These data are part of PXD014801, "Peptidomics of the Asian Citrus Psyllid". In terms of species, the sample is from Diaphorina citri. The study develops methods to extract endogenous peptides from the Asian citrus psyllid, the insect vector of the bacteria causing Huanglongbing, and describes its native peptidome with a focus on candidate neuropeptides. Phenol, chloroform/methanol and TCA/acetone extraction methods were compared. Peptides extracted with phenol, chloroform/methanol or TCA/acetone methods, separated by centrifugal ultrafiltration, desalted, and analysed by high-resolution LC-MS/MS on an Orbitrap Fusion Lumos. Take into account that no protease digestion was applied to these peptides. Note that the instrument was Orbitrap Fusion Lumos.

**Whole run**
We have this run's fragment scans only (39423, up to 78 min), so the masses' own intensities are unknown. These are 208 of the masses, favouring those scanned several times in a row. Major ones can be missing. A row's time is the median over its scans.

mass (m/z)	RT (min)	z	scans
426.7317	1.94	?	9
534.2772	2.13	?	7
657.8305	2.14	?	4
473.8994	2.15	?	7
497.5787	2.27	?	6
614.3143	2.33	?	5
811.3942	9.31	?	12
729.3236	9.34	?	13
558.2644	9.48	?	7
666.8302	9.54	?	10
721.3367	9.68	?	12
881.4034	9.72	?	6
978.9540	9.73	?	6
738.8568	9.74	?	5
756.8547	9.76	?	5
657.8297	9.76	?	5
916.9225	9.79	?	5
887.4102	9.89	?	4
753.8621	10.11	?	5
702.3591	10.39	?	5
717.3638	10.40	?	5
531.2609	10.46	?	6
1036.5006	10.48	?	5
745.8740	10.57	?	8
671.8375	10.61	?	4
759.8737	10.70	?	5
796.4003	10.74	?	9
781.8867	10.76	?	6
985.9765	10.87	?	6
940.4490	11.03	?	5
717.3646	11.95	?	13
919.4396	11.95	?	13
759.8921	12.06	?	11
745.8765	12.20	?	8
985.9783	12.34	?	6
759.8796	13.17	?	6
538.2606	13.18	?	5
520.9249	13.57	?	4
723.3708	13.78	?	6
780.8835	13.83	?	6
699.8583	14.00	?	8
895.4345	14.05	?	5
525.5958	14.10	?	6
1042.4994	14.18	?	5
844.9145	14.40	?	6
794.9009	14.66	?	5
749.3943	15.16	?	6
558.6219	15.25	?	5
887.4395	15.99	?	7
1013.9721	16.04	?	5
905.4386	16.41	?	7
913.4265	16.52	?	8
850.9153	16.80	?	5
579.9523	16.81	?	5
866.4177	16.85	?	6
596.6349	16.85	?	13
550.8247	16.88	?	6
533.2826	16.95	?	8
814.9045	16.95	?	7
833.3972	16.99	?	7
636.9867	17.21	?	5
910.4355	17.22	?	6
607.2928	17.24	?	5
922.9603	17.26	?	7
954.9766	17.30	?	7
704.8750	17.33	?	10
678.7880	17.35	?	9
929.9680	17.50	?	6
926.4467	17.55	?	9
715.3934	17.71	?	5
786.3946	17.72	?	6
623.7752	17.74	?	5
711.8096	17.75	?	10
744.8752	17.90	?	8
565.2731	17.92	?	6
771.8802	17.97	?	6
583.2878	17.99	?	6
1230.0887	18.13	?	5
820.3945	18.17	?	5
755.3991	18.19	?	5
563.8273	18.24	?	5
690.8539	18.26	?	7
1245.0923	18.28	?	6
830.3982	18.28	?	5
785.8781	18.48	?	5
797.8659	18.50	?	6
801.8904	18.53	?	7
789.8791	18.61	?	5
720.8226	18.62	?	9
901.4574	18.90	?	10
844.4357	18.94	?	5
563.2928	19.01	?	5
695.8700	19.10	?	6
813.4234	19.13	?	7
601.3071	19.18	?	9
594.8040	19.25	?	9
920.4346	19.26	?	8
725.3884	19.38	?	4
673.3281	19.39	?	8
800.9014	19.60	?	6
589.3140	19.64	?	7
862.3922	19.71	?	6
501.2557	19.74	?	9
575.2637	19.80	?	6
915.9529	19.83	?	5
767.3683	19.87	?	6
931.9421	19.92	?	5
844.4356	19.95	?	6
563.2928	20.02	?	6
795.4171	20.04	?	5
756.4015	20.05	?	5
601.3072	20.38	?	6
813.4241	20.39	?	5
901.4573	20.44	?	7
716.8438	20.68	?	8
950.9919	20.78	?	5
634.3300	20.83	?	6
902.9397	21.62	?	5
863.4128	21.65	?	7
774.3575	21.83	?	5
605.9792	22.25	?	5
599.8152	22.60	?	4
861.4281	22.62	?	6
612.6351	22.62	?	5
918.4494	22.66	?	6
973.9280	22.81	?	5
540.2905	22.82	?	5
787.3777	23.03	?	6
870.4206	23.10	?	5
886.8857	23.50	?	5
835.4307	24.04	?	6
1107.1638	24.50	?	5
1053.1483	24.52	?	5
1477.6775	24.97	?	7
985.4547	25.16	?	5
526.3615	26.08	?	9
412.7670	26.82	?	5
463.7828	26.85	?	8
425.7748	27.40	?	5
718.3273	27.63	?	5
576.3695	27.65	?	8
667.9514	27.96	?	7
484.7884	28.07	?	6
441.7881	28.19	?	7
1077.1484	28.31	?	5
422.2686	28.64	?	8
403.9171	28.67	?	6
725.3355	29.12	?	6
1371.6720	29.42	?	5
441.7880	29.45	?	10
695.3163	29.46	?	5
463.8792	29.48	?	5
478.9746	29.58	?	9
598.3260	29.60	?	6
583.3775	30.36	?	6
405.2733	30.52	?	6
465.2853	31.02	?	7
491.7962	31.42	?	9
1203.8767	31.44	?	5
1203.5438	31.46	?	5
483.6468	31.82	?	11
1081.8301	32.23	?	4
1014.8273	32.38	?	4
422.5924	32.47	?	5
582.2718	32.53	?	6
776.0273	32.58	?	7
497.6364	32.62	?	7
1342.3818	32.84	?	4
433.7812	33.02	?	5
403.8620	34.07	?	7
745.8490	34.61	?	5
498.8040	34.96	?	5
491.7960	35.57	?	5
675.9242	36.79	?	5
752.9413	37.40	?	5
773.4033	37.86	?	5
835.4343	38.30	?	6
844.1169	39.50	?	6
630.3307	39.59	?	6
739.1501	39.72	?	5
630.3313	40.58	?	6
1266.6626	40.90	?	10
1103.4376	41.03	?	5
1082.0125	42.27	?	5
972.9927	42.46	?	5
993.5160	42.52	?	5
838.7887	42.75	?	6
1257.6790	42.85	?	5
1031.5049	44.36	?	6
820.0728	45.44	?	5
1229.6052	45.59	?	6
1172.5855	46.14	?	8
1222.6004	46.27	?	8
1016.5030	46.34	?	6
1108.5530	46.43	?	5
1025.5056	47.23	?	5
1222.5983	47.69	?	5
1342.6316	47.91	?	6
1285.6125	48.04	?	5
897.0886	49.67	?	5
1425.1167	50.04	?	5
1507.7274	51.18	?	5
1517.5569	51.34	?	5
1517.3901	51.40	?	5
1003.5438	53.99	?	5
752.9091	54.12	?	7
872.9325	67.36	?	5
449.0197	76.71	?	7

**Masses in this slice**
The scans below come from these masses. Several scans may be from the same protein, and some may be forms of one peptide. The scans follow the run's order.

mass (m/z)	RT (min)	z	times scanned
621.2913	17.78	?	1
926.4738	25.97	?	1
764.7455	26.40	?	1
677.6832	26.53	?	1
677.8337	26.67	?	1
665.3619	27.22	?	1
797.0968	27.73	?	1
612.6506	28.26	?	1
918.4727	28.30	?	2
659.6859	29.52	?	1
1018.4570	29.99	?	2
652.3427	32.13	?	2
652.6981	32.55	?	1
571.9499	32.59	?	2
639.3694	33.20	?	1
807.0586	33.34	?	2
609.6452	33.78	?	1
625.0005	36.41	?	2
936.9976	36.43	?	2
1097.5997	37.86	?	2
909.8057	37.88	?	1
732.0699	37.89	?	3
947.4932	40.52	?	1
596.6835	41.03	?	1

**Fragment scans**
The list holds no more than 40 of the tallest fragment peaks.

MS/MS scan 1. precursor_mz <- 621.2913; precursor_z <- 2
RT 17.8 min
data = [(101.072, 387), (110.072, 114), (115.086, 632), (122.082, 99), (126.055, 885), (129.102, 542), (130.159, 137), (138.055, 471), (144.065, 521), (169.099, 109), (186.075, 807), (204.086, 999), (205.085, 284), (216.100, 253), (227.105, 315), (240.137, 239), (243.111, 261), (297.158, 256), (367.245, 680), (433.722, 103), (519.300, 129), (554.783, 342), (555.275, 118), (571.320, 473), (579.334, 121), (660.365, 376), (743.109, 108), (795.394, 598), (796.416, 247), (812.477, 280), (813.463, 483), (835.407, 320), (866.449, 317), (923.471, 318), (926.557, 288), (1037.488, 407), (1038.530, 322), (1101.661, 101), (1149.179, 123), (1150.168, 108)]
Top hit: RPIPDSEAGNAD - 0.99
Protein: Uncharacterized protein LOC108253008 (LOC108253008, A0A1S4EHM6)
Peak assignments: [(205.085, "y2"), (243.111, "internal-AGN"), (367.245, "b3"), (433.722, "b8^2+"), (554.783, "b11^2+"), (579.334, "b5"), (795.394, "b7"), (866.449, "b8"), (923.471, "b9"), (1037.488, "b10")]

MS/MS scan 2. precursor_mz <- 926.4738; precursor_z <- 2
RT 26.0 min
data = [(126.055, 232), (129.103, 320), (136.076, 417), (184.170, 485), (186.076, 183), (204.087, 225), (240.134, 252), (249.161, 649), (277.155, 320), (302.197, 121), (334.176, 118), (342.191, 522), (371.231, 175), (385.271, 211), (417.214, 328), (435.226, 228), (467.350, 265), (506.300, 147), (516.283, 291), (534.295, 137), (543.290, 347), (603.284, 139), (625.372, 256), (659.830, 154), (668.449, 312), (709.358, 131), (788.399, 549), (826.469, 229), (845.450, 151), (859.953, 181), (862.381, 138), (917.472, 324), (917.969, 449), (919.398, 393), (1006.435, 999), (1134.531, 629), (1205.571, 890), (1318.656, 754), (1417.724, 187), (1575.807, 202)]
Top hit: YIGTVLAKSGHRSYGQD - 0.99
Protein: Uncharacterized protein LOC103508462 isoform X1 (LOC103508462, A0A3Q0IWU5)
Peak assignments: [(136.076, "immonium Y"), (249.161, "a2"), (277.155, "b2"), (334.176, "b3"), (371.231, "internal-IGTV"), (417.214, "b4-18"), (435.226, "b4"), (506.300, "a5"), (516.283, "b5-18"), (534.295, "b5"), (603.284, "y11^2+"), (659.830, "y12^2+"), (709.358, "y13^2+"), (788.399, "y15^2+"), (859.953, "b16^2+"), (862.381, "y7"), (917.472, "parent-18^2+"), (917.969, "parent-17^2+"), (919.398, "y8"), (1006.435, "y9"), (1134.531, "y10"), (1205.571, "y11"), (1318.656, "y12"), (1417.724, "y13"), (1575.807, "y15")]

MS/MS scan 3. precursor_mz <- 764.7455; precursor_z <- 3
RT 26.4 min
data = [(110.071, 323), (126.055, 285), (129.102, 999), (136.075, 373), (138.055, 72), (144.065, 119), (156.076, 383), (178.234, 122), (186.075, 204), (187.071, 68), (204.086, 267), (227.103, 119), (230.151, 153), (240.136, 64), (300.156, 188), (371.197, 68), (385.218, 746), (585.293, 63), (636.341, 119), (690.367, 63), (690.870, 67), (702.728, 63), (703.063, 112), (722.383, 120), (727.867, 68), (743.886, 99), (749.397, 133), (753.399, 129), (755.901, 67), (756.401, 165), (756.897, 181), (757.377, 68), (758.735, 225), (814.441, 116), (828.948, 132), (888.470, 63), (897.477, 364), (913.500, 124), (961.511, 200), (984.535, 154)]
Top hit: GELAKHAVSEGTKAVTKYTSSK - 0.90
Protein: Histone H2B (LOC103518304, A0A1S3DIC0)
Peak assignments: [(110.071, "immonium H"), (129.102, "y1-18"), (136.075, "immonium Y"), (187.071, "b2"), (300.156, "b3"), (371.197, "b4"), (585.293, "y5"), (636.341, "b6"), (690.367, "b14^2+"), (690.870, "b14^2+ M+1"), (702.728, "y20^3+"), (703.063, "y20^3+ M+1"), (743.886, "y14^2+"), (758.735, "parent-18^3+"), (814.441, "y7"), (828.948, "y16^2+"), (888.470, "y17-18^2+"), (897.477, "y17^2+"), (913.500, "y8"), (961.511, "y18^2+"), (984.535, "y9")]

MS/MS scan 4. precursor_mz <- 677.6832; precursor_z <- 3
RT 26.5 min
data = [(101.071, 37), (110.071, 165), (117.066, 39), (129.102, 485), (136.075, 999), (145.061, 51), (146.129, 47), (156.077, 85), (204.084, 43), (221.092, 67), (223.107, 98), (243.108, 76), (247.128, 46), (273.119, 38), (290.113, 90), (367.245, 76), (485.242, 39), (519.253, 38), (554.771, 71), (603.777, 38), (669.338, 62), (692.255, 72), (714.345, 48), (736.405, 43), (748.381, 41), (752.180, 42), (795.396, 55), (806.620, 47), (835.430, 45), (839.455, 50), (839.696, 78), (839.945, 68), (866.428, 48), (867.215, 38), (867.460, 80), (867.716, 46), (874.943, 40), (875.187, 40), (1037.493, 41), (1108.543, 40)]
Against scan 1, the neutral mass is about 789.46 Da heavier. Recurring here: scan 1's b3, b7, b10 and b11^2+.
Top hit: RPIPDSEAGNADLSLLSYL - 0.80
Protein: Uncharacterized protein LOC108253008 (LOC108253008, A0A1S4EHM6), if the peptide is right
Peak assignments: [(136.075, "immonium Y"), (243.108, "internal-AGN"), (367.245, "b3"), (519.253, "b10^2+"), (554.771, "b11^2+"), (603.777, "b12-17^2+"), (795.396, "b7"), (866.428, "b8"), (1037.493, "b10"), (1108.543, "b11")]

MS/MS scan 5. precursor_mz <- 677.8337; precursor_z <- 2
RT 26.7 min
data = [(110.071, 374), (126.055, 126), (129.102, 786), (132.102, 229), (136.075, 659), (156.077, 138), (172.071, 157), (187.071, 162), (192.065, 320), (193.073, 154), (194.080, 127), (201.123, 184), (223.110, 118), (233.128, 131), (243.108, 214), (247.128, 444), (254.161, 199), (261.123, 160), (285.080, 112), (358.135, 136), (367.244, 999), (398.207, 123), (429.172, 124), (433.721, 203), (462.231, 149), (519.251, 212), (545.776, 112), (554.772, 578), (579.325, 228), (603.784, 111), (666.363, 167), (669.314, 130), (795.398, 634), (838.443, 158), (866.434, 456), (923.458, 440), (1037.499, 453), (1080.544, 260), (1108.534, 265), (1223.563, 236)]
Compared with scan 1, the neutral mass is about 113.08 Da heavier. Recurring here: that scan's b3, b5, b7, b8, b8^2+, b9, b10 and b11^2+.
Top hit: RPIPDSEAGNADL - 0.99
Protein: Uncharacterized protein LOC108253008 (LOC108253008, A0A1S4EHM6)
Peak assignments: [(132.102, "y1"), (172.071, "internal-GN"), (187.071, "internal-AD"), (243.108, "internal-AGN"), (247.128, "y2"), (254.161, "b2"), (358.135, "internal-GNAD"), (367.244, "b3"), (398.207, "b7^2+"), (433.721, "b8^2+"), (462.231, "b9^2+"), (519.251, "b10^2+"), (554.772, "b11^2+"), (579.325, "b5"), (669.314, "parent-17^2+"), (795.398, "b7"), (838.443, "a8"), (866.434, "b8"), (923.458, "b9"), (1037.499, "b10"), (1080.544, "a11"), (1108.534, "b11"), (1223.563, "b12")]

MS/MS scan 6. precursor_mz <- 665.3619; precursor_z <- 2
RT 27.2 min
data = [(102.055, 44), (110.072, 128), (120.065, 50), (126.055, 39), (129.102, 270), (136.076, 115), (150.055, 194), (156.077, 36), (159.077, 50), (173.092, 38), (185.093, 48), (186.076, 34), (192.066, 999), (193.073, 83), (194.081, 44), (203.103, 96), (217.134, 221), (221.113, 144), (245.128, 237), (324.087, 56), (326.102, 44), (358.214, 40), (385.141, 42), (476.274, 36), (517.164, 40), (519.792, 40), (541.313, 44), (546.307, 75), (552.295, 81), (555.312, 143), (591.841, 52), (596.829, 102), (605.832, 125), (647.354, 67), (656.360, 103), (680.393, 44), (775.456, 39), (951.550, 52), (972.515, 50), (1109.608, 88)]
Top hit: PFLGHKISASATT - 0.99
Protein: Uncharacterized protein LOC103508462 isoform X1 (LOC103508462, A0A3Q0IWU5)
Peak assignments: [(102.055, "y1-18"), (110.072, "immonium H"), (120.065, "y1"), (159.077, "internal-SA"), (173.092, "internal-AT"), (203.103, "y2-18"), (217.134, "a2"), (221.113, "y2"), (245.128, "b2"), (358.214, "b3"), (476.274, "b9^2+"), (519.792, "b10^2+"), (546.307, "b11-18^2+"), (552.295, "b5"), (555.312, "b11^2+"), (596.829, "b12-18^2+"), (605.832, "b12^2+"), (656.360, "parent-18^2+"), (680.393, "b6"), (775.456, "b7-18"), (951.550, "b9"), (972.515, "y10"), (1109.608, "b11")]

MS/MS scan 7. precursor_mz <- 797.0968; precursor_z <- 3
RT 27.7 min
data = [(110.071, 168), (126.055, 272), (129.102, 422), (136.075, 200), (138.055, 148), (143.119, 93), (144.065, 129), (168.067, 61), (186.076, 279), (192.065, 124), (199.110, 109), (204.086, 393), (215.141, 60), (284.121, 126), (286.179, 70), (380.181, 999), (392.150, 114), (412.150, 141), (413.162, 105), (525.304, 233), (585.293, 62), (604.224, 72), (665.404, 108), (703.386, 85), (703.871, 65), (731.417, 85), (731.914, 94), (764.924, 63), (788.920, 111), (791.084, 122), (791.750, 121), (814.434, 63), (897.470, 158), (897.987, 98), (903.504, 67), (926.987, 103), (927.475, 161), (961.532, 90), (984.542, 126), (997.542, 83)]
Against scan 3, the neutral mass is about 97.05 Da heavier. The peaks in common include that scan's y5, y7, y9, y17^2+ and y18^2+. Shifted by that mass: scan 3's b2 to 284.121 (b3 here).
Top hit: PGELAKHAVSEGTKAVTKYTSSK - 0.90
Protein: Histone H2B (LOC103518304, A0A1S3DIC0)
Peak assignments: [(110.071, "immonium H"), (129.102, "y1-18"), (136.075, "immonium Y"), (284.121, "b3"), (585.293, "y5"), (703.386, "b14^2+"), (791.084, "parent-18^3+"), (814.434, "y7"), (897.470, "y17^2+"), (903.504, "b9"), (961.532, "y18^2+"), (984.542, "y9")]

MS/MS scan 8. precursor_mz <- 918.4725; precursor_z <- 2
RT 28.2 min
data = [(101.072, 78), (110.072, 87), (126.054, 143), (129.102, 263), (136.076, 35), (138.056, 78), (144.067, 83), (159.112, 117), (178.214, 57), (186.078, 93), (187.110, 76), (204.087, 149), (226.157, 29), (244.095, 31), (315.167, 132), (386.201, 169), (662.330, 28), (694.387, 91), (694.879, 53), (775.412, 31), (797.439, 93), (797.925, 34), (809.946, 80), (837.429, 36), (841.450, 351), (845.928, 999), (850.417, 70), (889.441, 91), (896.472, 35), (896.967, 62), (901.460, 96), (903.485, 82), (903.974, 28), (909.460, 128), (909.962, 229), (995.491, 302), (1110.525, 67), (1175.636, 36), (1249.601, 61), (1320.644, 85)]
Top hit: SVQALARDGYLGRTSDQ-(amid) - 0.99
Protein: Uncharacterized protein LOC103508462 isoform X1 (LOC103508462, A0A3Q0IWU5)
Peak assignments: [(101.072, "immonium Q"), (136.076, "immonium Y"), (159.112, "a2"), (187.110, "b2"), (244.095, "y2-17"), (315.167, "b3"), (386.201, "b4"), (662.330, "y6"), (694.387, "b13^2+"), (775.412, "y7"), (837.429, "b16-17^2+"), (841.450, "b8"), (845.928, "b16^2+"), (909.460, "parent-18^2+"), (909.962, "parent-17^2+"), (995.491, "y9"), (1110.525, "y10"), (1249.601, "y11-17"), (1320.644, "y12-17")]

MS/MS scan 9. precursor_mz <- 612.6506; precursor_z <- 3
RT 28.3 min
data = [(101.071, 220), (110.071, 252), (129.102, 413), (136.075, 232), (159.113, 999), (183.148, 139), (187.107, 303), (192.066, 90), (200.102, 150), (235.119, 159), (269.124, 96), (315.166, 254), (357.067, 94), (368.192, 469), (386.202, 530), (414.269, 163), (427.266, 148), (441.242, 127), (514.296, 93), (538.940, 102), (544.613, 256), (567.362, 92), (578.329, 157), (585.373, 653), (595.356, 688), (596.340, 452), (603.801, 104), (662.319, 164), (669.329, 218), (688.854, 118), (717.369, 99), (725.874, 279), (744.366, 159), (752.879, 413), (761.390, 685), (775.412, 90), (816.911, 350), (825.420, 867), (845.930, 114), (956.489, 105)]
The same neutral mass as scan 8, in a different charge state and at about the same time. Shared peaks include scan 8's b2, b3, b4, b16^2+, y6 and y7.
Top hit: SVQALARDGYLGRTSDQ-(amid) - 0.90
Protein: Uncharacterized protein LOC103508462 isoform X1 (LOC103508462, A0A3Q0IWU5)
Peak assignments: [(101.071, "immonium Q"), (136.075, "immonium Y"), (159.113, "a2"), (187.107, "b2"), (200.102, "internal-QA"), (315.166, "b3"), (368.192, "b4-18"), (386.202, "b4"), (662.319, "y6"), (669.329, "y12^2+"), (725.874, "y13^2+"), (752.879, "y14-17^2+"), (761.390, "y14^2+"), (775.412, "y7"), (816.911, "y15-17^2+"), (825.420, "y15^2+"), (845.930, "b16^2+")]

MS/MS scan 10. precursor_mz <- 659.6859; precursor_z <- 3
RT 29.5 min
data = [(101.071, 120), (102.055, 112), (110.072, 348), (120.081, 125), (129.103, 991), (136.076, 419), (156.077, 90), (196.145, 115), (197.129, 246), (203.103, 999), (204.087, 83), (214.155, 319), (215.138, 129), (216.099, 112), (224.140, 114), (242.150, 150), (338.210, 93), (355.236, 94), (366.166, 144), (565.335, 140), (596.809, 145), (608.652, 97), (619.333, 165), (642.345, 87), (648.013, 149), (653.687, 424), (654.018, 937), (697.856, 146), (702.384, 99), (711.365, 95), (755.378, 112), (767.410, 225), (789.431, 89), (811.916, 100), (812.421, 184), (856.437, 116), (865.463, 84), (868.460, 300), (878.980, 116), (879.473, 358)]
Top hit: QLLLDHAKDSSKKFYPS - 0.90
Protein: Trifunctional enzyme subunit alpha, mitochondrial-like (LOC103508477, A0A1S3CZW7)
Peak assignments: [(101.071, "a1"), (110.072, "immonium H"), (120.081, "immonium F"), (136.076, "immonium Y"), (203.103, "y2"), (214.155, "a2"), (224.140, "b2-18"), (242.150, "b2"), (338.210, "b3-17"), (355.236, "b3"), (366.166, "y3"), (565.335, "b5-18"), (653.687, "parent-18^3+"), (654.018, "parent-17^3+"), (697.856, "y12^2+"), (702.384, "b6-18"), (755.378, "y13^2+"), (811.916, "y14^2+"), (812.421, "y14^2+ M+1"), (868.460, "y15^2+"), (878.980, "b15-18^2+"), (879.473, "b15-17^2+")]

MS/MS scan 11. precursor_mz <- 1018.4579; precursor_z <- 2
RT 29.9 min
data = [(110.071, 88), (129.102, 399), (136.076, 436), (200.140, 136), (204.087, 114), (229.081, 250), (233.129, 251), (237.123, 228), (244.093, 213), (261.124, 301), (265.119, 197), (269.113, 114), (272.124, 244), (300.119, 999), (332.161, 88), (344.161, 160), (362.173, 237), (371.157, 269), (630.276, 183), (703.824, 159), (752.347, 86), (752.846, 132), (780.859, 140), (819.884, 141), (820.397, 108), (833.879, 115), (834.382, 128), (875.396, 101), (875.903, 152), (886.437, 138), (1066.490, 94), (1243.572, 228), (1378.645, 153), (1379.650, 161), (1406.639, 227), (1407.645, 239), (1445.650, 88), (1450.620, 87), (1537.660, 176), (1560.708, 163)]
Top hit: (ac)-ADAAKSSGRPMEYPYTYS - 0.99
Protein: Uncharacterized protein LOC103511547 (LOC103511547, A0A1S4EEK5)
Peak assignments: [(136.076, "immonium Y"), (200.140, "internal-AK"), (229.081, "b2"), (233.129, "internal-YP-28"), (237.123, "internal-YT-28"), (261.124, "internal-YP"), (265.119, "internal-YT"), (269.113, "y2"), (272.124, "a3"), (300.119, "b3"), (344.161, "internal-PYT-18"), (362.173, "internal-PYT"), (371.157, "b4"), (630.276, "y5"), (703.824, "b13^2+"), (752.347, "b14^2+"), (752.846, "b14^2+ M+1"), (833.879, "b15^2+"), (834.382, "b15^2+ M+1"), (875.396, "b16-18^2+"), (875.903, "b16-18^2+ M+1"), (886.437, "b9"), (1243.572, "b12"), (1378.645, "a13"), (1379.650, "a13 M+1"), (1406.639, "b13"), (1407.645, "b13 M+1"), (1450.620, "y12"), (1537.660, "y13")]

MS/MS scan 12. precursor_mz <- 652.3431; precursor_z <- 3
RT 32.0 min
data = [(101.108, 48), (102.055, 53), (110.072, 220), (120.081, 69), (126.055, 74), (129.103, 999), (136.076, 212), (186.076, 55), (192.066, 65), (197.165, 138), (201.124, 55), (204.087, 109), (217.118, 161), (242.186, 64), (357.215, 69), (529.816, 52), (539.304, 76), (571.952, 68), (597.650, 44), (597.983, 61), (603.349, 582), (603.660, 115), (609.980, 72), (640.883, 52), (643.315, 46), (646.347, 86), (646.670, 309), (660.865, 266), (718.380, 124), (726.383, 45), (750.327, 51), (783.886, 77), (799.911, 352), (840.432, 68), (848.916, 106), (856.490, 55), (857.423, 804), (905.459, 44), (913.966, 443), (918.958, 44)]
Top hit: KIDYDDKGFPLGQRRF - 0.90
Protein: Endocuticle structural glycoprotein SgAbd-2-like (LOC103514153, A0A1S3DGD9)
Peak assignments: [(101.108, "a1"), (120.081, "immonium F"), (136.076, "immonium Y"), (242.186, "b2"), (357.215, "b3"), (539.304, "y9^2+"), (571.952, "y14^3+"), (603.349, "y10^2+"), (646.347, "parent-18^3+"), (646.670, "parent-17^3+"), (660.865, "y11^2+"), (718.380, "y12^2+"), (750.327, "b6"), (799.911, "y13^2+"), (848.916, "y14-17^2+"), (856.490, "y7-17"), (857.423, "y14^2+"), (905.459, "y15-17^2+"), (913.966, "y15^2+")]

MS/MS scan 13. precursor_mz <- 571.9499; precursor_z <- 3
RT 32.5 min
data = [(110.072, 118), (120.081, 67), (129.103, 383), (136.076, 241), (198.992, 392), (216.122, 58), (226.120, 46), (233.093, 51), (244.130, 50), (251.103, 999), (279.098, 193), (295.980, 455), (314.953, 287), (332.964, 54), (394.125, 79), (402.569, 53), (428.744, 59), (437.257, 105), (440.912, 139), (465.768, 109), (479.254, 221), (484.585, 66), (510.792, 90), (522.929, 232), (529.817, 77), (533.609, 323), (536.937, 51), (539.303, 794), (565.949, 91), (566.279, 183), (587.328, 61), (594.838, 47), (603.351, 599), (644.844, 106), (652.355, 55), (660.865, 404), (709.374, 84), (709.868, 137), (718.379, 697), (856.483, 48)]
Against scan 12, the neutral mass is about 241.18 Da lighter. Recurring here: that scan's y9^2+, y10^2+, y11^2+ and y12^2+.
Top hit: DYDDKGFPLGQRRF - 0.90
Protein: Endocuticle structural glycoprotein SgAbd-2-like (LOC103514153, A0A1S3DGD9)
Peak assignments: [(120.081, "immonium F"), (136.076, "immonium Y"), (244.130, "internal-DK"), (251.103, "a2"), (279.098, "b2"), (394.125, "b3"), (428.744, "y7-17^2+"), (437.257, "y7^2+"), (440.912, "y11^3+"), (479.254, "y12^3+"), (510.792, "y8^2+"), (533.609, "y13^3+"), (539.303, "y9^2+"), (565.949, "parent-18^3+"), (566.279, "parent-17^3+"), (594.838, "y10-17^2+"), (603.351, "y10^2+"), (652.355, "y11-17^2+"), (660.865, "y11^2+"), (709.374, "y12-18^2+"), (709.868, "y12-17^2+"), (718.379, "y12^2+"), (856.483, "y7-17")]

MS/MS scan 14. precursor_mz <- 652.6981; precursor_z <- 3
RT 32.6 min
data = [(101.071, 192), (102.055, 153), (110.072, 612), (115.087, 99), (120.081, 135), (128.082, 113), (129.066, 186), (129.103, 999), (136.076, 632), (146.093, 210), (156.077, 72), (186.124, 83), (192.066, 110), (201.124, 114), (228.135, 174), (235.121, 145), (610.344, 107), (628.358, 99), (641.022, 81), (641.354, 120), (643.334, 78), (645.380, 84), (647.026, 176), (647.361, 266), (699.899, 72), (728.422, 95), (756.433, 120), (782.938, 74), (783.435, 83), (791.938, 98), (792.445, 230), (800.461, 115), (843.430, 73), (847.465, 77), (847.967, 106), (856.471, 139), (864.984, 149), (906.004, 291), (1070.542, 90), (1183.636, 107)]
Top hit: AGVEAMARNGLLKSINGKQ-(amid) - 0.90
Protein: Uncharacterized protein LOC103508462 isoform X1 (LOC103508462, A0A3Q0IWU5)
Peak assignments: [(101.071, "a2"), (102.055, "immonium E"), (128.082, "y1-18"), (129.066, "b2"), (146.093, "y1"), (228.135, "b3"), (647.026, "parent-17^3+"), (647.361, "b13-18^2+"), (800.461, "y15^2+"), (856.471, "y16-17^2+"), (864.984, "y16^2+"), (906.004, "b18^2+"), (1070.542, "b11"), (1183.636, "b12")]

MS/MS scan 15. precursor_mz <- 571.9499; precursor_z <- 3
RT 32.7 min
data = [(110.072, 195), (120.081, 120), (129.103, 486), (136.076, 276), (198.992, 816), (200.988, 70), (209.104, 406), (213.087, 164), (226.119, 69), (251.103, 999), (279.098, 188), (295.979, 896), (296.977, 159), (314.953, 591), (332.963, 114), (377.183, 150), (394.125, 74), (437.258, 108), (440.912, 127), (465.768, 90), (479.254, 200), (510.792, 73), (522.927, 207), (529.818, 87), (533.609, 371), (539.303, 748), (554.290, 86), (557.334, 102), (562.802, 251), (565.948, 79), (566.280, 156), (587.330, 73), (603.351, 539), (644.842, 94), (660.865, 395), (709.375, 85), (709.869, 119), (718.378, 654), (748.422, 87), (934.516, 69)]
The same precursor as scan 13 and at about the same time. Recurring here: that scan's y8^2+, y9^2+, y10^2+, y11^2+, y11^3+, y12^2+, y12^3+ and y13^3+.
Top hit: DYDDKGFPLGQRRF - 0.90
Protein: Endocuticle structural glycoprotein SgAbd-2-like (LOC103514153, A0A1S3DGD9)
Peak assignments: [(120.081, "immonium F"), (136.076, "immonium Y"), (251.103, "a2"), (279.098, "b2"), (394.125, "b3"), (437.258, "y7^2+"), (440.912, "y11^3+"), (479.254, "y12^3+"), (510.792, "y8^2+"), (533.609, "y13^3+"), (539.303, "y9^2+"), (565.948, "parent-18^3+"), (566.280, "parent-17^3+"), (603.351, "y10^2+"), (660.865, "y11^2+"), (709.375, "y12-18^2+"), (709.869, "y12-17^2+"), (718.378, "y12^2+")]

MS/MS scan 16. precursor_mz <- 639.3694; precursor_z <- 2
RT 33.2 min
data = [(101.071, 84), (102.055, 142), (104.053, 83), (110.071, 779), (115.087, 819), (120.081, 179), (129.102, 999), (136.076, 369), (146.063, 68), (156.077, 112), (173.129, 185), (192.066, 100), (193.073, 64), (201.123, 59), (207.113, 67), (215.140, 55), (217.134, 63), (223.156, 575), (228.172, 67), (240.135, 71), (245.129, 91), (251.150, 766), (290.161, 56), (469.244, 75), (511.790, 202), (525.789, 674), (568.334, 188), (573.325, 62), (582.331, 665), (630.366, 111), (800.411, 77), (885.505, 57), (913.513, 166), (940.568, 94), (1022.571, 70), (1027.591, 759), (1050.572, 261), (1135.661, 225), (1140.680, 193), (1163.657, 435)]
Top hit: HLSSLARDGLIP-(amid) - 0.99
Protein: Uncharacterized protein LOC103508462 isoform X1 (LOC103508462, A0A3Q0IWU5)
Peak assignments: [(110.071, "immonium H"), (115.087, "y1"), (173.129, "internal-LS-28"), (201.123, "internal-LS"), (223.156, "a2"), (228.172, "y2"), (251.150, "b2"), (469.244, "b9^2+"), (525.789, "b10^2+"), (573.325, "b11-18^2+"), (582.331, "b11^2+"), (630.366, "parent-18^2+"), (940.568, "y9"), (1022.571, "a10"), (1027.591, "y10"), (1050.572, "b10"), (1135.661, "a11"), (1140.680, "y11"), (1163.657, "b11")]

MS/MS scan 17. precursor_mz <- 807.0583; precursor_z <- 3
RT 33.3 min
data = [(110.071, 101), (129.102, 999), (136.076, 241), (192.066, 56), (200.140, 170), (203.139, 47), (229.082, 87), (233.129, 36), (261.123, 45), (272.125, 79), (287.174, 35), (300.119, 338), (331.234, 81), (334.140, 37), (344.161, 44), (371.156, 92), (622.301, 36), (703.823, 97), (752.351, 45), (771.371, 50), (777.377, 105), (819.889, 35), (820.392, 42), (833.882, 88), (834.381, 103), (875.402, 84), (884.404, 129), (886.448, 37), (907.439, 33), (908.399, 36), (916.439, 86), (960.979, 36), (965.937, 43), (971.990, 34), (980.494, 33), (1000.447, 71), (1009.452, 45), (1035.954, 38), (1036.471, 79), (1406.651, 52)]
Relative to scan 11, this peptide measures about 383.25 Da heavier. Recurring here: scan 11's b2, b3, b4, b9, b13, b13^2+, b14^2+ and b15^2+.
Top hit: (ac)-ADAAKSSGRPMEYPYTYSAKLA - 0.99
Protein: Uncharacterized protein LOC103511547 (LOC103511547, A0A1S4EEK5)
Peak assignments: [(136.076, "immonium Y"), (200.140, "internal-AK"), (203.139, "y2"), (229.082, "b2"), (233.129, "internal-YP-28"), (261.123, "internal-YP"), (272.125, "a3"), (287.174, "internal-AKS"), (300.119, "b3"), (331.234, "y3"), (371.156, "b4"), (703.823, "b13^2+"), (752.351, "b14^2+"), (833.882, "b15^2+"), (834.381, "b15^2+ M+1"), (875.402, "b16-18^2+"), (884.404, "b16^2+"), (886.448, "b9"), (965.937, "b17^2+"), (1000.447, "b18-18^2+"), (1009.452, "b18^2+"), (1406.651, "b13")]

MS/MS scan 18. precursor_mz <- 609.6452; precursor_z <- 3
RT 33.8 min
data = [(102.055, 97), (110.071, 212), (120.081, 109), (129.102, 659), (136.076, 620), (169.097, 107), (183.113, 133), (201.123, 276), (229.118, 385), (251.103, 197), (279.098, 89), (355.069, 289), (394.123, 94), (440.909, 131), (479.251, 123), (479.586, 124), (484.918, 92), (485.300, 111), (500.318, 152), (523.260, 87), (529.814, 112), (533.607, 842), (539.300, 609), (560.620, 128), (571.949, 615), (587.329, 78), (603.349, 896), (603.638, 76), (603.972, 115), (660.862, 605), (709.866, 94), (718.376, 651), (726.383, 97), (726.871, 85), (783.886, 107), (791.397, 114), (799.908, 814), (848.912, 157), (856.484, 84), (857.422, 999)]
Compared with scan 13, this peptide measures about 113.09 Da heavier. Recurring here: scan 13's y9^2+, y10^2+, y11^2+, y12^2+, y12^3+ and y13^3+.
Top hit: IDYDDKGFPLGQRRF - 0.90
Protein: Endocuticle structural glycoprotein SgAbd-2-like (LOC103514153, A0A1S3DGD9)
Peak assignments: [(120.081, "immonium F"), (136.076, "immonium Y"), (201.123, "a2"), (229.118, "b2"), (251.103, "internal-DY-28"), (279.098, "internal-DY"), (394.123, "internal-DYD"), (479.251, "y12^3+"), (479.586, "y12^3+ M+1"), (533.607, "y13^3+"), (539.300, "y9^2+"), (571.949, "y14^3+"), (603.349, "y10^2+"), (603.638, "parent-18^3+"), (603.972, "parent-17^3+"), (660.862, "y11^2+"), (709.866, "y12-17^2+"), (718.376, "y12^2+"), (791.397, "y13-17^2+"), (799.908, "y13^2+"), (848.912, "y14-17^2+"), (856.484, "y7-17"), (857.422, "y14^2+")]

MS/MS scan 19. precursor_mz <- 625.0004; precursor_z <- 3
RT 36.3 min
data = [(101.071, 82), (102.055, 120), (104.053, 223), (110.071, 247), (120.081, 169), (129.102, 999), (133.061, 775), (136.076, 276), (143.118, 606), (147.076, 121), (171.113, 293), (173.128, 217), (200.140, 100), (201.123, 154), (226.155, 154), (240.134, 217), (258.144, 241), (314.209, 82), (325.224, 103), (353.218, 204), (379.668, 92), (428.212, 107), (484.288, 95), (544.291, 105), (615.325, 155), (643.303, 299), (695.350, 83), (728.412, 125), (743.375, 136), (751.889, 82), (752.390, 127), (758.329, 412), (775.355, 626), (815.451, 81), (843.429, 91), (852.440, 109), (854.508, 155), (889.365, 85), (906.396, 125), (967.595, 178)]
Top hit: GLSILAKNGLMPKSDSQN - 0.90
Protein: Uncharacterized protein LOC103508462 isoform X1 (LOC103508462, A0A3Q0IWU5)
Peak assignments: [(101.071, "immonium Q"), (104.053, "immonium M"), (133.061, "y1"), (143.118, "a2"), (171.113, "b2"), (173.128, "internal-LS-28"), (200.140, "internal-AK"), (201.123, "internal-LS"), (226.155, "internal-PK"), (240.134, "b3-18"), (258.144, "b3"), (314.209, "internal-LSI"), (353.218, "b4-18"), (379.668, "y7-17^2+"), (428.212, "internal-PKSD"), (643.303, "internal-PKSDSQ"), (695.350, "y13^2+"), (743.375, "y14-17^2+"), (751.889, "y14^2+"), (752.390, "y14^2+ M+1"), (758.329, "y7-17"), (775.355, "y7"), (843.429, "y16-17^2+"), (854.508, "b9"), (889.365, "y8-17"), (906.396, "y8"), (967.595, "b10")]

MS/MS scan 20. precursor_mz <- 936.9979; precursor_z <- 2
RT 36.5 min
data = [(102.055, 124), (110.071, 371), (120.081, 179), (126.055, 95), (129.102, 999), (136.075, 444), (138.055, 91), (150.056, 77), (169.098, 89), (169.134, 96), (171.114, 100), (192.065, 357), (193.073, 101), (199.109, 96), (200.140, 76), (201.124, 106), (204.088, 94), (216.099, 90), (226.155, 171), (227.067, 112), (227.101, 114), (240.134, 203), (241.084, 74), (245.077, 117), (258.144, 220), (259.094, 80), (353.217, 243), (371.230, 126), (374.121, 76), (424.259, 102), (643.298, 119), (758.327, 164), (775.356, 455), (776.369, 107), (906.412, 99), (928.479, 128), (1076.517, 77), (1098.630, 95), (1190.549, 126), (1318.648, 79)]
Same neutral mass as scan 19, at another charge and at about the same time. Recurring here: scan 19's b2, b3, y7 and y8.
Top hit: GLSILAKNGLMPKSDSQN - 0.90
Protein: Uncharacterized protein LOC103508462 isoform X1 (LOC103508462, A0A3Q0IWU5)
Peak assignments: [(171.114, "b2"), (240.134, "b3-18"), (258.144, "b3"), (353.217, "b4-18"), (371.230, "b4"), (758.327, "y7-17"), (775.356, "y7"), (906.412, "y8"), (928.479, "parent-17^2+"), (1076.517, "y10"), (1098.630, "b11"), (1190.549, "y11"), (1318.648, "y12")]

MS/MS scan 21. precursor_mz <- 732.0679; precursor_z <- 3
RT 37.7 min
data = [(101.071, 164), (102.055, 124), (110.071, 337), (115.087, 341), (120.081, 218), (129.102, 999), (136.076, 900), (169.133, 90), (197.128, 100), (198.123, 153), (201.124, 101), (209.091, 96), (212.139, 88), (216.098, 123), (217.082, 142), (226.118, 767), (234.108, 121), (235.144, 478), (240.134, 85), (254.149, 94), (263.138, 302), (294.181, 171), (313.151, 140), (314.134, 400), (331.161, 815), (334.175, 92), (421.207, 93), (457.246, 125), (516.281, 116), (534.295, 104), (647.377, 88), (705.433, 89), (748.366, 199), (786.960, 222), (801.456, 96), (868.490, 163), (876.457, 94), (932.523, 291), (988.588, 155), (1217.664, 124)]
Top hit: YVASLIKNVKPPVYYQPQS - 0.99
Protein: Uncharacterized protein LOC103508462 isoform X1 (LOC103508462, A0A3Q0IWU5)
Peak assignments: [(101.071, "immonium Q"), (136.076, "immonium Y"), (169.133, "internal-PV-28"), (197.128, "internal-PV"), (198.123, "internal-QP-28"), (201.124, "internal-SL"), (216.098, "y2-18"), (217.082, "y2-17"), (226.118, "internal-QP"), (234.108, "y2"), (235.144, "a2"), (263.138, "b2"), (294.181, "internal-PPV"), (313.151, "y3-18"), (314.134, "y3-17"), (331.161, "y3"), (334.175, "b3"), (421.207, "b4"), (457.246, "internal-PPVY"), (516.281, "b5-18"), (534.295, "b5"), (647.377, "b6"), (705.433, "b13^2+"), (748.366, "internal-PPVYYQ"), (786.960, "b14^2+"), (868.490, "b15^2+"), (932.523, "b16^2+"), (988.588, "b9")]

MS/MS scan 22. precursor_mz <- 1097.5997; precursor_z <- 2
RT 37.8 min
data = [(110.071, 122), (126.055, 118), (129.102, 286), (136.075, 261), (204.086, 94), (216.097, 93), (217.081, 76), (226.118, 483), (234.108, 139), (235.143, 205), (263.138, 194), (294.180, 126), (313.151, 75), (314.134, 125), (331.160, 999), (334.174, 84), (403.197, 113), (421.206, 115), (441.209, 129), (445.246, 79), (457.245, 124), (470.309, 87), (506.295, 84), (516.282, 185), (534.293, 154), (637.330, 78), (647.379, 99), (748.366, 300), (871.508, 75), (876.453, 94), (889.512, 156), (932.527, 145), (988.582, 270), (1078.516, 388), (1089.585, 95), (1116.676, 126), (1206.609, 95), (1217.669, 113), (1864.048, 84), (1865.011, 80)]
Same neutral mass as scan 21, at another charge and at about the same time. Shared peaks include that scan's b3, b4, b5, b6, b9, b16^2+, y2 and y3.
Top hit: YVASLIKNVKPPVYYQPQS - 0.99
Protein: Uncharacterized protein LOC103508462 isoform X1 (LOC103508462, A0A3Q0IWU5)
Peak assignments: [(136.075, "immonium Y"), (216.097, "y2-18"), (217.081, "y2-17"), (226.118, "internal-QP"), (234.108, "y2"), (235.143, "a2"), (263.138, "b2"), (294.180, "internal-PPV"), (313.151, "y3-18"), (314.134, "y3-17"), (331.160, "y3"), (334.174, "b3"), (403.197, "b4-18"), (421.206, "b4"), (441.209, "y4-18"), (457.245, "internal-PPVY"), (470.309, "internal-KNVK"), (506.295, "a5"), (516.282, "b5-18"), (534.293, "b5"), (647.379, "b6"), (748.366, "internal-PPVYYQ"), (871.508, "b8-18"), (889.512, "b8"), (932.527, "b16^2+"), (988.582, "b9"), (1078.516, "y9"), (1116.676, "b10"), (1206.609, "y10"), (1864.048, "b16")]

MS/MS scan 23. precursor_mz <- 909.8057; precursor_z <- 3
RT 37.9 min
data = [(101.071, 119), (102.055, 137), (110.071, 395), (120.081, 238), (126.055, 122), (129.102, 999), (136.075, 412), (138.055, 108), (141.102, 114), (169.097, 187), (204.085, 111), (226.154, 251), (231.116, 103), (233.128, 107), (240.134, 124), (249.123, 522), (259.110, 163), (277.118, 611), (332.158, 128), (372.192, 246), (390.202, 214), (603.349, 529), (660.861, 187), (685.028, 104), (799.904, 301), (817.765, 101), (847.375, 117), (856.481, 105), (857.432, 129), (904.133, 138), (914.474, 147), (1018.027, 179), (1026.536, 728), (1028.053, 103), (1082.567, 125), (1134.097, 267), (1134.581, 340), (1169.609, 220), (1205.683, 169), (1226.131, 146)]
Against scan 12, this peptide measures about 772.39 Da heavier. Recurring here: that scan's y10^2+, y11^2+, y13^2+ and y14^2+.
Top hit: EFLASQPKIDYDDKGFPLGQRRF - 0.90
Protein: Endocuticle structural glycoprotein SgAbd-2-like (LOC103514153, A0A1S3DGD9)
Peak assignments: [(101.071, "immonium Q"), (102.055, "a1"), (120.081, "immonium F"), (136.075, "immonium Y"), (226.154, "internal-PK"), (249.123, "a2"), (259.110, "b2-18"), (277.118, "b2"), (372.192, "b3-18"), (390.202, "b3"), (603.349, "y10^2+"), (660.861, "y11^2+"), (799.904, "y13^2+"), (817.765, "y21^3+"), (856.481, "y7-17"), (857.432, "y14^2+"), (904.133, "parent-17^3+"), (1018.027, "y17-17^2+"), (1026.536, "y17^2+"), (1134.097, "y19^2+"), (1169.609, "y20^2+"), (1205.683, "y10"), (1226.131, "y21^2+")]

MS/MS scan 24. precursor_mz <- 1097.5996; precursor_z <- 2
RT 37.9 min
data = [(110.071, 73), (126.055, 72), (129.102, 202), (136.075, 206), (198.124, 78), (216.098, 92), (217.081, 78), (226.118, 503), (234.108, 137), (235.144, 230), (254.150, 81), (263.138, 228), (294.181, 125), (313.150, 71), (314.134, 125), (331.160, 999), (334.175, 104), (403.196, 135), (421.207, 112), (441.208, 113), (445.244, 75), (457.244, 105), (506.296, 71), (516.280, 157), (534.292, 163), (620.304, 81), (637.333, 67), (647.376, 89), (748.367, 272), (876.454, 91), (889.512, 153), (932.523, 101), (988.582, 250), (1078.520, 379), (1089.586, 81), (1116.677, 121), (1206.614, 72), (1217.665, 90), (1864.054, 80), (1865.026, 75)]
Same precursor as scan 22 and at about the same time. Shared peaks include scan 22's b8, b9, b10, b16^2+, y2, y3, y9 and y10.
Top hit: YVASLIKNVKPPVYYQPQS - 0.99
Protein: Uncharacterized protein LOC103508462 isoform X1 (LOC103508462, A0A3Q0IWU5)
Peak assignments: [(136.075, "immonium Y"), (198.124, "internal-QP-28"), (216.098, "y2-18"), (217.081, "y2-17"), (226.118, "internal-QP"), (234.108, "y2"), (235.144, "a2"), (263.138, "b2"), (294.181, "internal-PPV"), (313.150, "y3-18"), (314.134, "y3-17"), (331.160, "y3"), (334.175, "b3"), (403.196, "b4-18"), (421.207, "b4"), (441.208, "y4-18"), (457.244, "internal-PPVY"), (506.296, "a5"), (516.280, "b5-18"), (534.292, "b5"), (620.304, "internal-PPVYY"), (647.376, "b6"), (748.367, "internal-PPVYYQ"), (889.512, "b8"), (932.523, "b16^2+"), (988.582, "b9"), (1078.520, "y9"), (1116.677, "b10"), (1206.614, "y10")]

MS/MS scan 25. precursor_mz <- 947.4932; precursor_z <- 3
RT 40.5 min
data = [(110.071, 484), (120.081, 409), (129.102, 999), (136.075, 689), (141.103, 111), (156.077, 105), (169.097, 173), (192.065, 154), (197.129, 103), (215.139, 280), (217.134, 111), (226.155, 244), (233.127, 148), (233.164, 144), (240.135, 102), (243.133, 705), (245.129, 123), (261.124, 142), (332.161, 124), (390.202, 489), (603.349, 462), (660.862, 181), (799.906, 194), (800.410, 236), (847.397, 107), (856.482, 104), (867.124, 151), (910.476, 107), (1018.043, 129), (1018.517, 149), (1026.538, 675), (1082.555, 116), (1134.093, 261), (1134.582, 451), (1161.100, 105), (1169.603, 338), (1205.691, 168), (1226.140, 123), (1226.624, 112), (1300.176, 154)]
Against scan 23, the neutral mass is about 113.06 Da heavier. The peaks in common include that scan's y10, y10^2+, y11^2+, y13^2+, y17^2+, y19^2+, y20^2+ and y21^2+.
Top hit: LEFLASQPKIDYDDKGFPLGQRRF - 0.90
Protein: Endocuticle structural glycoprotein SgAbd-2-like (LOC103514153, A0A1S3DGD9)
Peak assignments: [(120.081, "immonium F"), (136.075, "immonium Y"), (215.139, "a2"), (217.134, "internal-FP-28"), (226.155, "internal-PK"), (243.133, "b2"), (245.129, "internal-FP"), (390.202, "b3"), (603.349, "y10^2+"), (660.862, "y11^2+"), (799.906, "y13^2+"), (800.410, "y13^2+ M+1"), (856.482, "y7-17"), (1026.538, "y17^2+"), (1134.093, "y19^2+"), (1161.100, "y20-17^2+"), (1169.603, "y20^2+"), (1205.691, "y10"), (1226.140, "y21^2+")]

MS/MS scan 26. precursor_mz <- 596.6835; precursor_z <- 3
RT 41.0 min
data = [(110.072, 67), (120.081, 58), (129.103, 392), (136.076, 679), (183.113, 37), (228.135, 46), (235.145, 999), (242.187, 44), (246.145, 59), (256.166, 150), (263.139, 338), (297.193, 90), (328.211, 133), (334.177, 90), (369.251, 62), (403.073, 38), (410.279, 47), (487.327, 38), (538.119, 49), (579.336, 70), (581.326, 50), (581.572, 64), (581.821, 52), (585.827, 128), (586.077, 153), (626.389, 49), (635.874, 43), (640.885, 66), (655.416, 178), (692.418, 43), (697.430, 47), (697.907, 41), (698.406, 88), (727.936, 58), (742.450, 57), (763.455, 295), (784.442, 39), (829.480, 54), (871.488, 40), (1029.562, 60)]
Top hit: YVAALLKEASSPAKINI - 0.99
Protein: Uncharacterized protein LOC103508462 isoform X1 (LOC103508462, A0A3Q0IWU5)
Peak assignments: [(136.076, "immonium Y"), (228.135, "y2-18"), (235.145, "a2"), (242.187, "internal-LK"), (246.145, "y2"), (256.166, "internal-AAL"), (263.139, "b2"), (297.193, "internal-PAK"), (328.211, "y6^2+"), (334.177, "b3"), (369.251, "internal-AALL"), (410.279, "internal-PAKI"), (487.327, "y4"), (579.336, "y11^2+"), (635.874, "y12^2+"), (655.416, "y6"), (692.418, "y13^2+"), (727.936, "y14^2+"), (742.450, "y7"), (763.455, "y15^2+"), (829.480, "y8"), (871.488, "b8-17"), (1029.562, "y10")]

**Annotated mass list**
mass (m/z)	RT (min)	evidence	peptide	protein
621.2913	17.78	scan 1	RPIPDSEAGNAD	Uncharacterized protein LOC108253008 (A0A1S4EHM6)
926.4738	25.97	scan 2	YIGTVLAKSGHRSYGQD	Uncharacterized protein LOC103508462 isoform X1 (A0A3Q0IWU5)
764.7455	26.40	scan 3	GELAKHAVSEGTKAVTKYTSSK	Histone H2B (A0A1S3DIC0)
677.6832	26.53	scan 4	RPIPDSEAGNADLSLLSYL (uncertain)	Uncharacterized protein LOC108253008 (A0A1S4EHM6), if the peptide is right
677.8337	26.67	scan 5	RPIPDSEAGNADL	Uncharacterized protein LOC108253008 (A0A1S4EHM6)
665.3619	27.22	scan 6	PFLGHKISASATT	Uncharacterized protein LOC103508462 isoform X1 (A0A3Q0IWU5)
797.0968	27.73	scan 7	PGELAKHAVSEGTKAVTKYTSSK	Histone H2B (A0A1S3DIC0)
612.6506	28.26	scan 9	SVQALARDGYLGRTSDQ-(amid)	Uncharacterized protein LOC103508462 isoform X1 (A0A3Q0IWU5)
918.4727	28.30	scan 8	SVQALARDGYLGRTSDQ-(amid)	Uncharacterized protein LOC103508462 isoform X1 (A0A3Q0IWU5)
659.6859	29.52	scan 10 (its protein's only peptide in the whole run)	QLLLDHAKDSSKKFYPS	Trifunctional enzyme subunit alpha, mitochondrial-like (A0A1S3CZW7) (rests on one peptide)
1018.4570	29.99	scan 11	(ac)-ADAAKSSGRPMEYPYTYS	Uncharacterized protein LOC103511547 (A0A1S4EEK5)
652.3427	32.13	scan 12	KIDYDDKGFPLGQRRF	Endocuticle structural glycoprotein SgAbd-2-like (A0A1S3DGD9)
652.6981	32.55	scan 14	AGVEAMARNGLLKSINGKQ-(amid)	Uncharacterized protein LOC103508462 isoform X1 (A0A3Q0IWU5)
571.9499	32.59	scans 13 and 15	DYDDKGFPLGQRRF	Endocuticle structural glycoprotein SgAbd-2-like (A0A1S3DGD9)
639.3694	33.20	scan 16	HLSSLARDGLIP-(amid)	Uncharacterized protein LOC103508462 isoform X1 (A0A3Q0IWU5)
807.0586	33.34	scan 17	(ac)-ADAAKSSGRPMEYPYTYSAKLA	Uncharacterized protein LOC103511547 (A0A1S4EEK5)
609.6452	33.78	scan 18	IDYDDKGFPLGQRRF	Endocuticle structural glycoprotein SgAbd-2-like (A0A1S3DGD9)
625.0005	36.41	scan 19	GLSILAKNGLMPKSDSQN	Uncharacterized protein LOC103508462 isoform X1 (A0A3Q0IWU5)
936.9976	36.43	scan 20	GLSILAKNGLMPKSDSQN	Uncharacterized protein LOC103508462 isoform X1 (A0A3Q0IWU5)
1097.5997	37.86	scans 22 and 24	YVASLIKNVKPPVYYQPQS	Uncharacterized protein LOC103508462 isoform X1 (A0A3Q0IWU5)
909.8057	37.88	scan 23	EFLASQPKIDYDDKGFPLGQRRF	Endocuticle structural glycoprotein SgAbd-2-like (A0A1S3DGD9)
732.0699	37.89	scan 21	YVASLIKNVKPPVYYQPQS	Uncharacterized protein LOC103508462 isoform X1 (A0A3Q0IWU5)
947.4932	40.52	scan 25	LEFLASQPKIDYDDKGFPLGQRRF	Endocuticle structural glycoprotein SgAbd-2-like (A0A1S3DGD9)
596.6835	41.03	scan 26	YVAALLKEASSPAKINI	Uncharacterized protein LOC103508462 isoform X1 (A0A3Q0IWU5)

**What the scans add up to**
- Scans 1 and 5: 2 peptides of Uncharacterized protein LOC108253008 (LOC108253008, A0A1S4EHM6). These scans cover residues 207-219 of its 431 residues. Scan 4 may belong here too.
- Scans 2, 6, 8, 9, 14, 16, 19, 20, 21, 22, 24 and 26: 8 peptides of Uncharacterized protein LOC103508462 isoform X1 (LOC103508462, A0A3Q0IWU5). These scans cover residues 35-46, 50-68, 90-106, 326-342, 346-364, 392-409, 451-463 and 500-516 of its 642 residues.
- Scans 3 and 7: 2 peptides of Histone H2B (LOC103518304, A0A1S3DIC0). These scans cover residues 104-126 of its 126 residues.
- Scans 11 and 17: 2 peptides of Uncharacterized protein LOC103511547 (LOC103511547, A0A1S4EEK5). These scans cover residues 2-23 of its 81 residues.
- Scans 12, 13, 15, 18, 23 and 25: 5 peptides of Endocuticle structural glycoprotein SgAbd-2-like (LOC103514153, A0A1S3DGD9). These scans cover residues 123-146 of its 146 residues.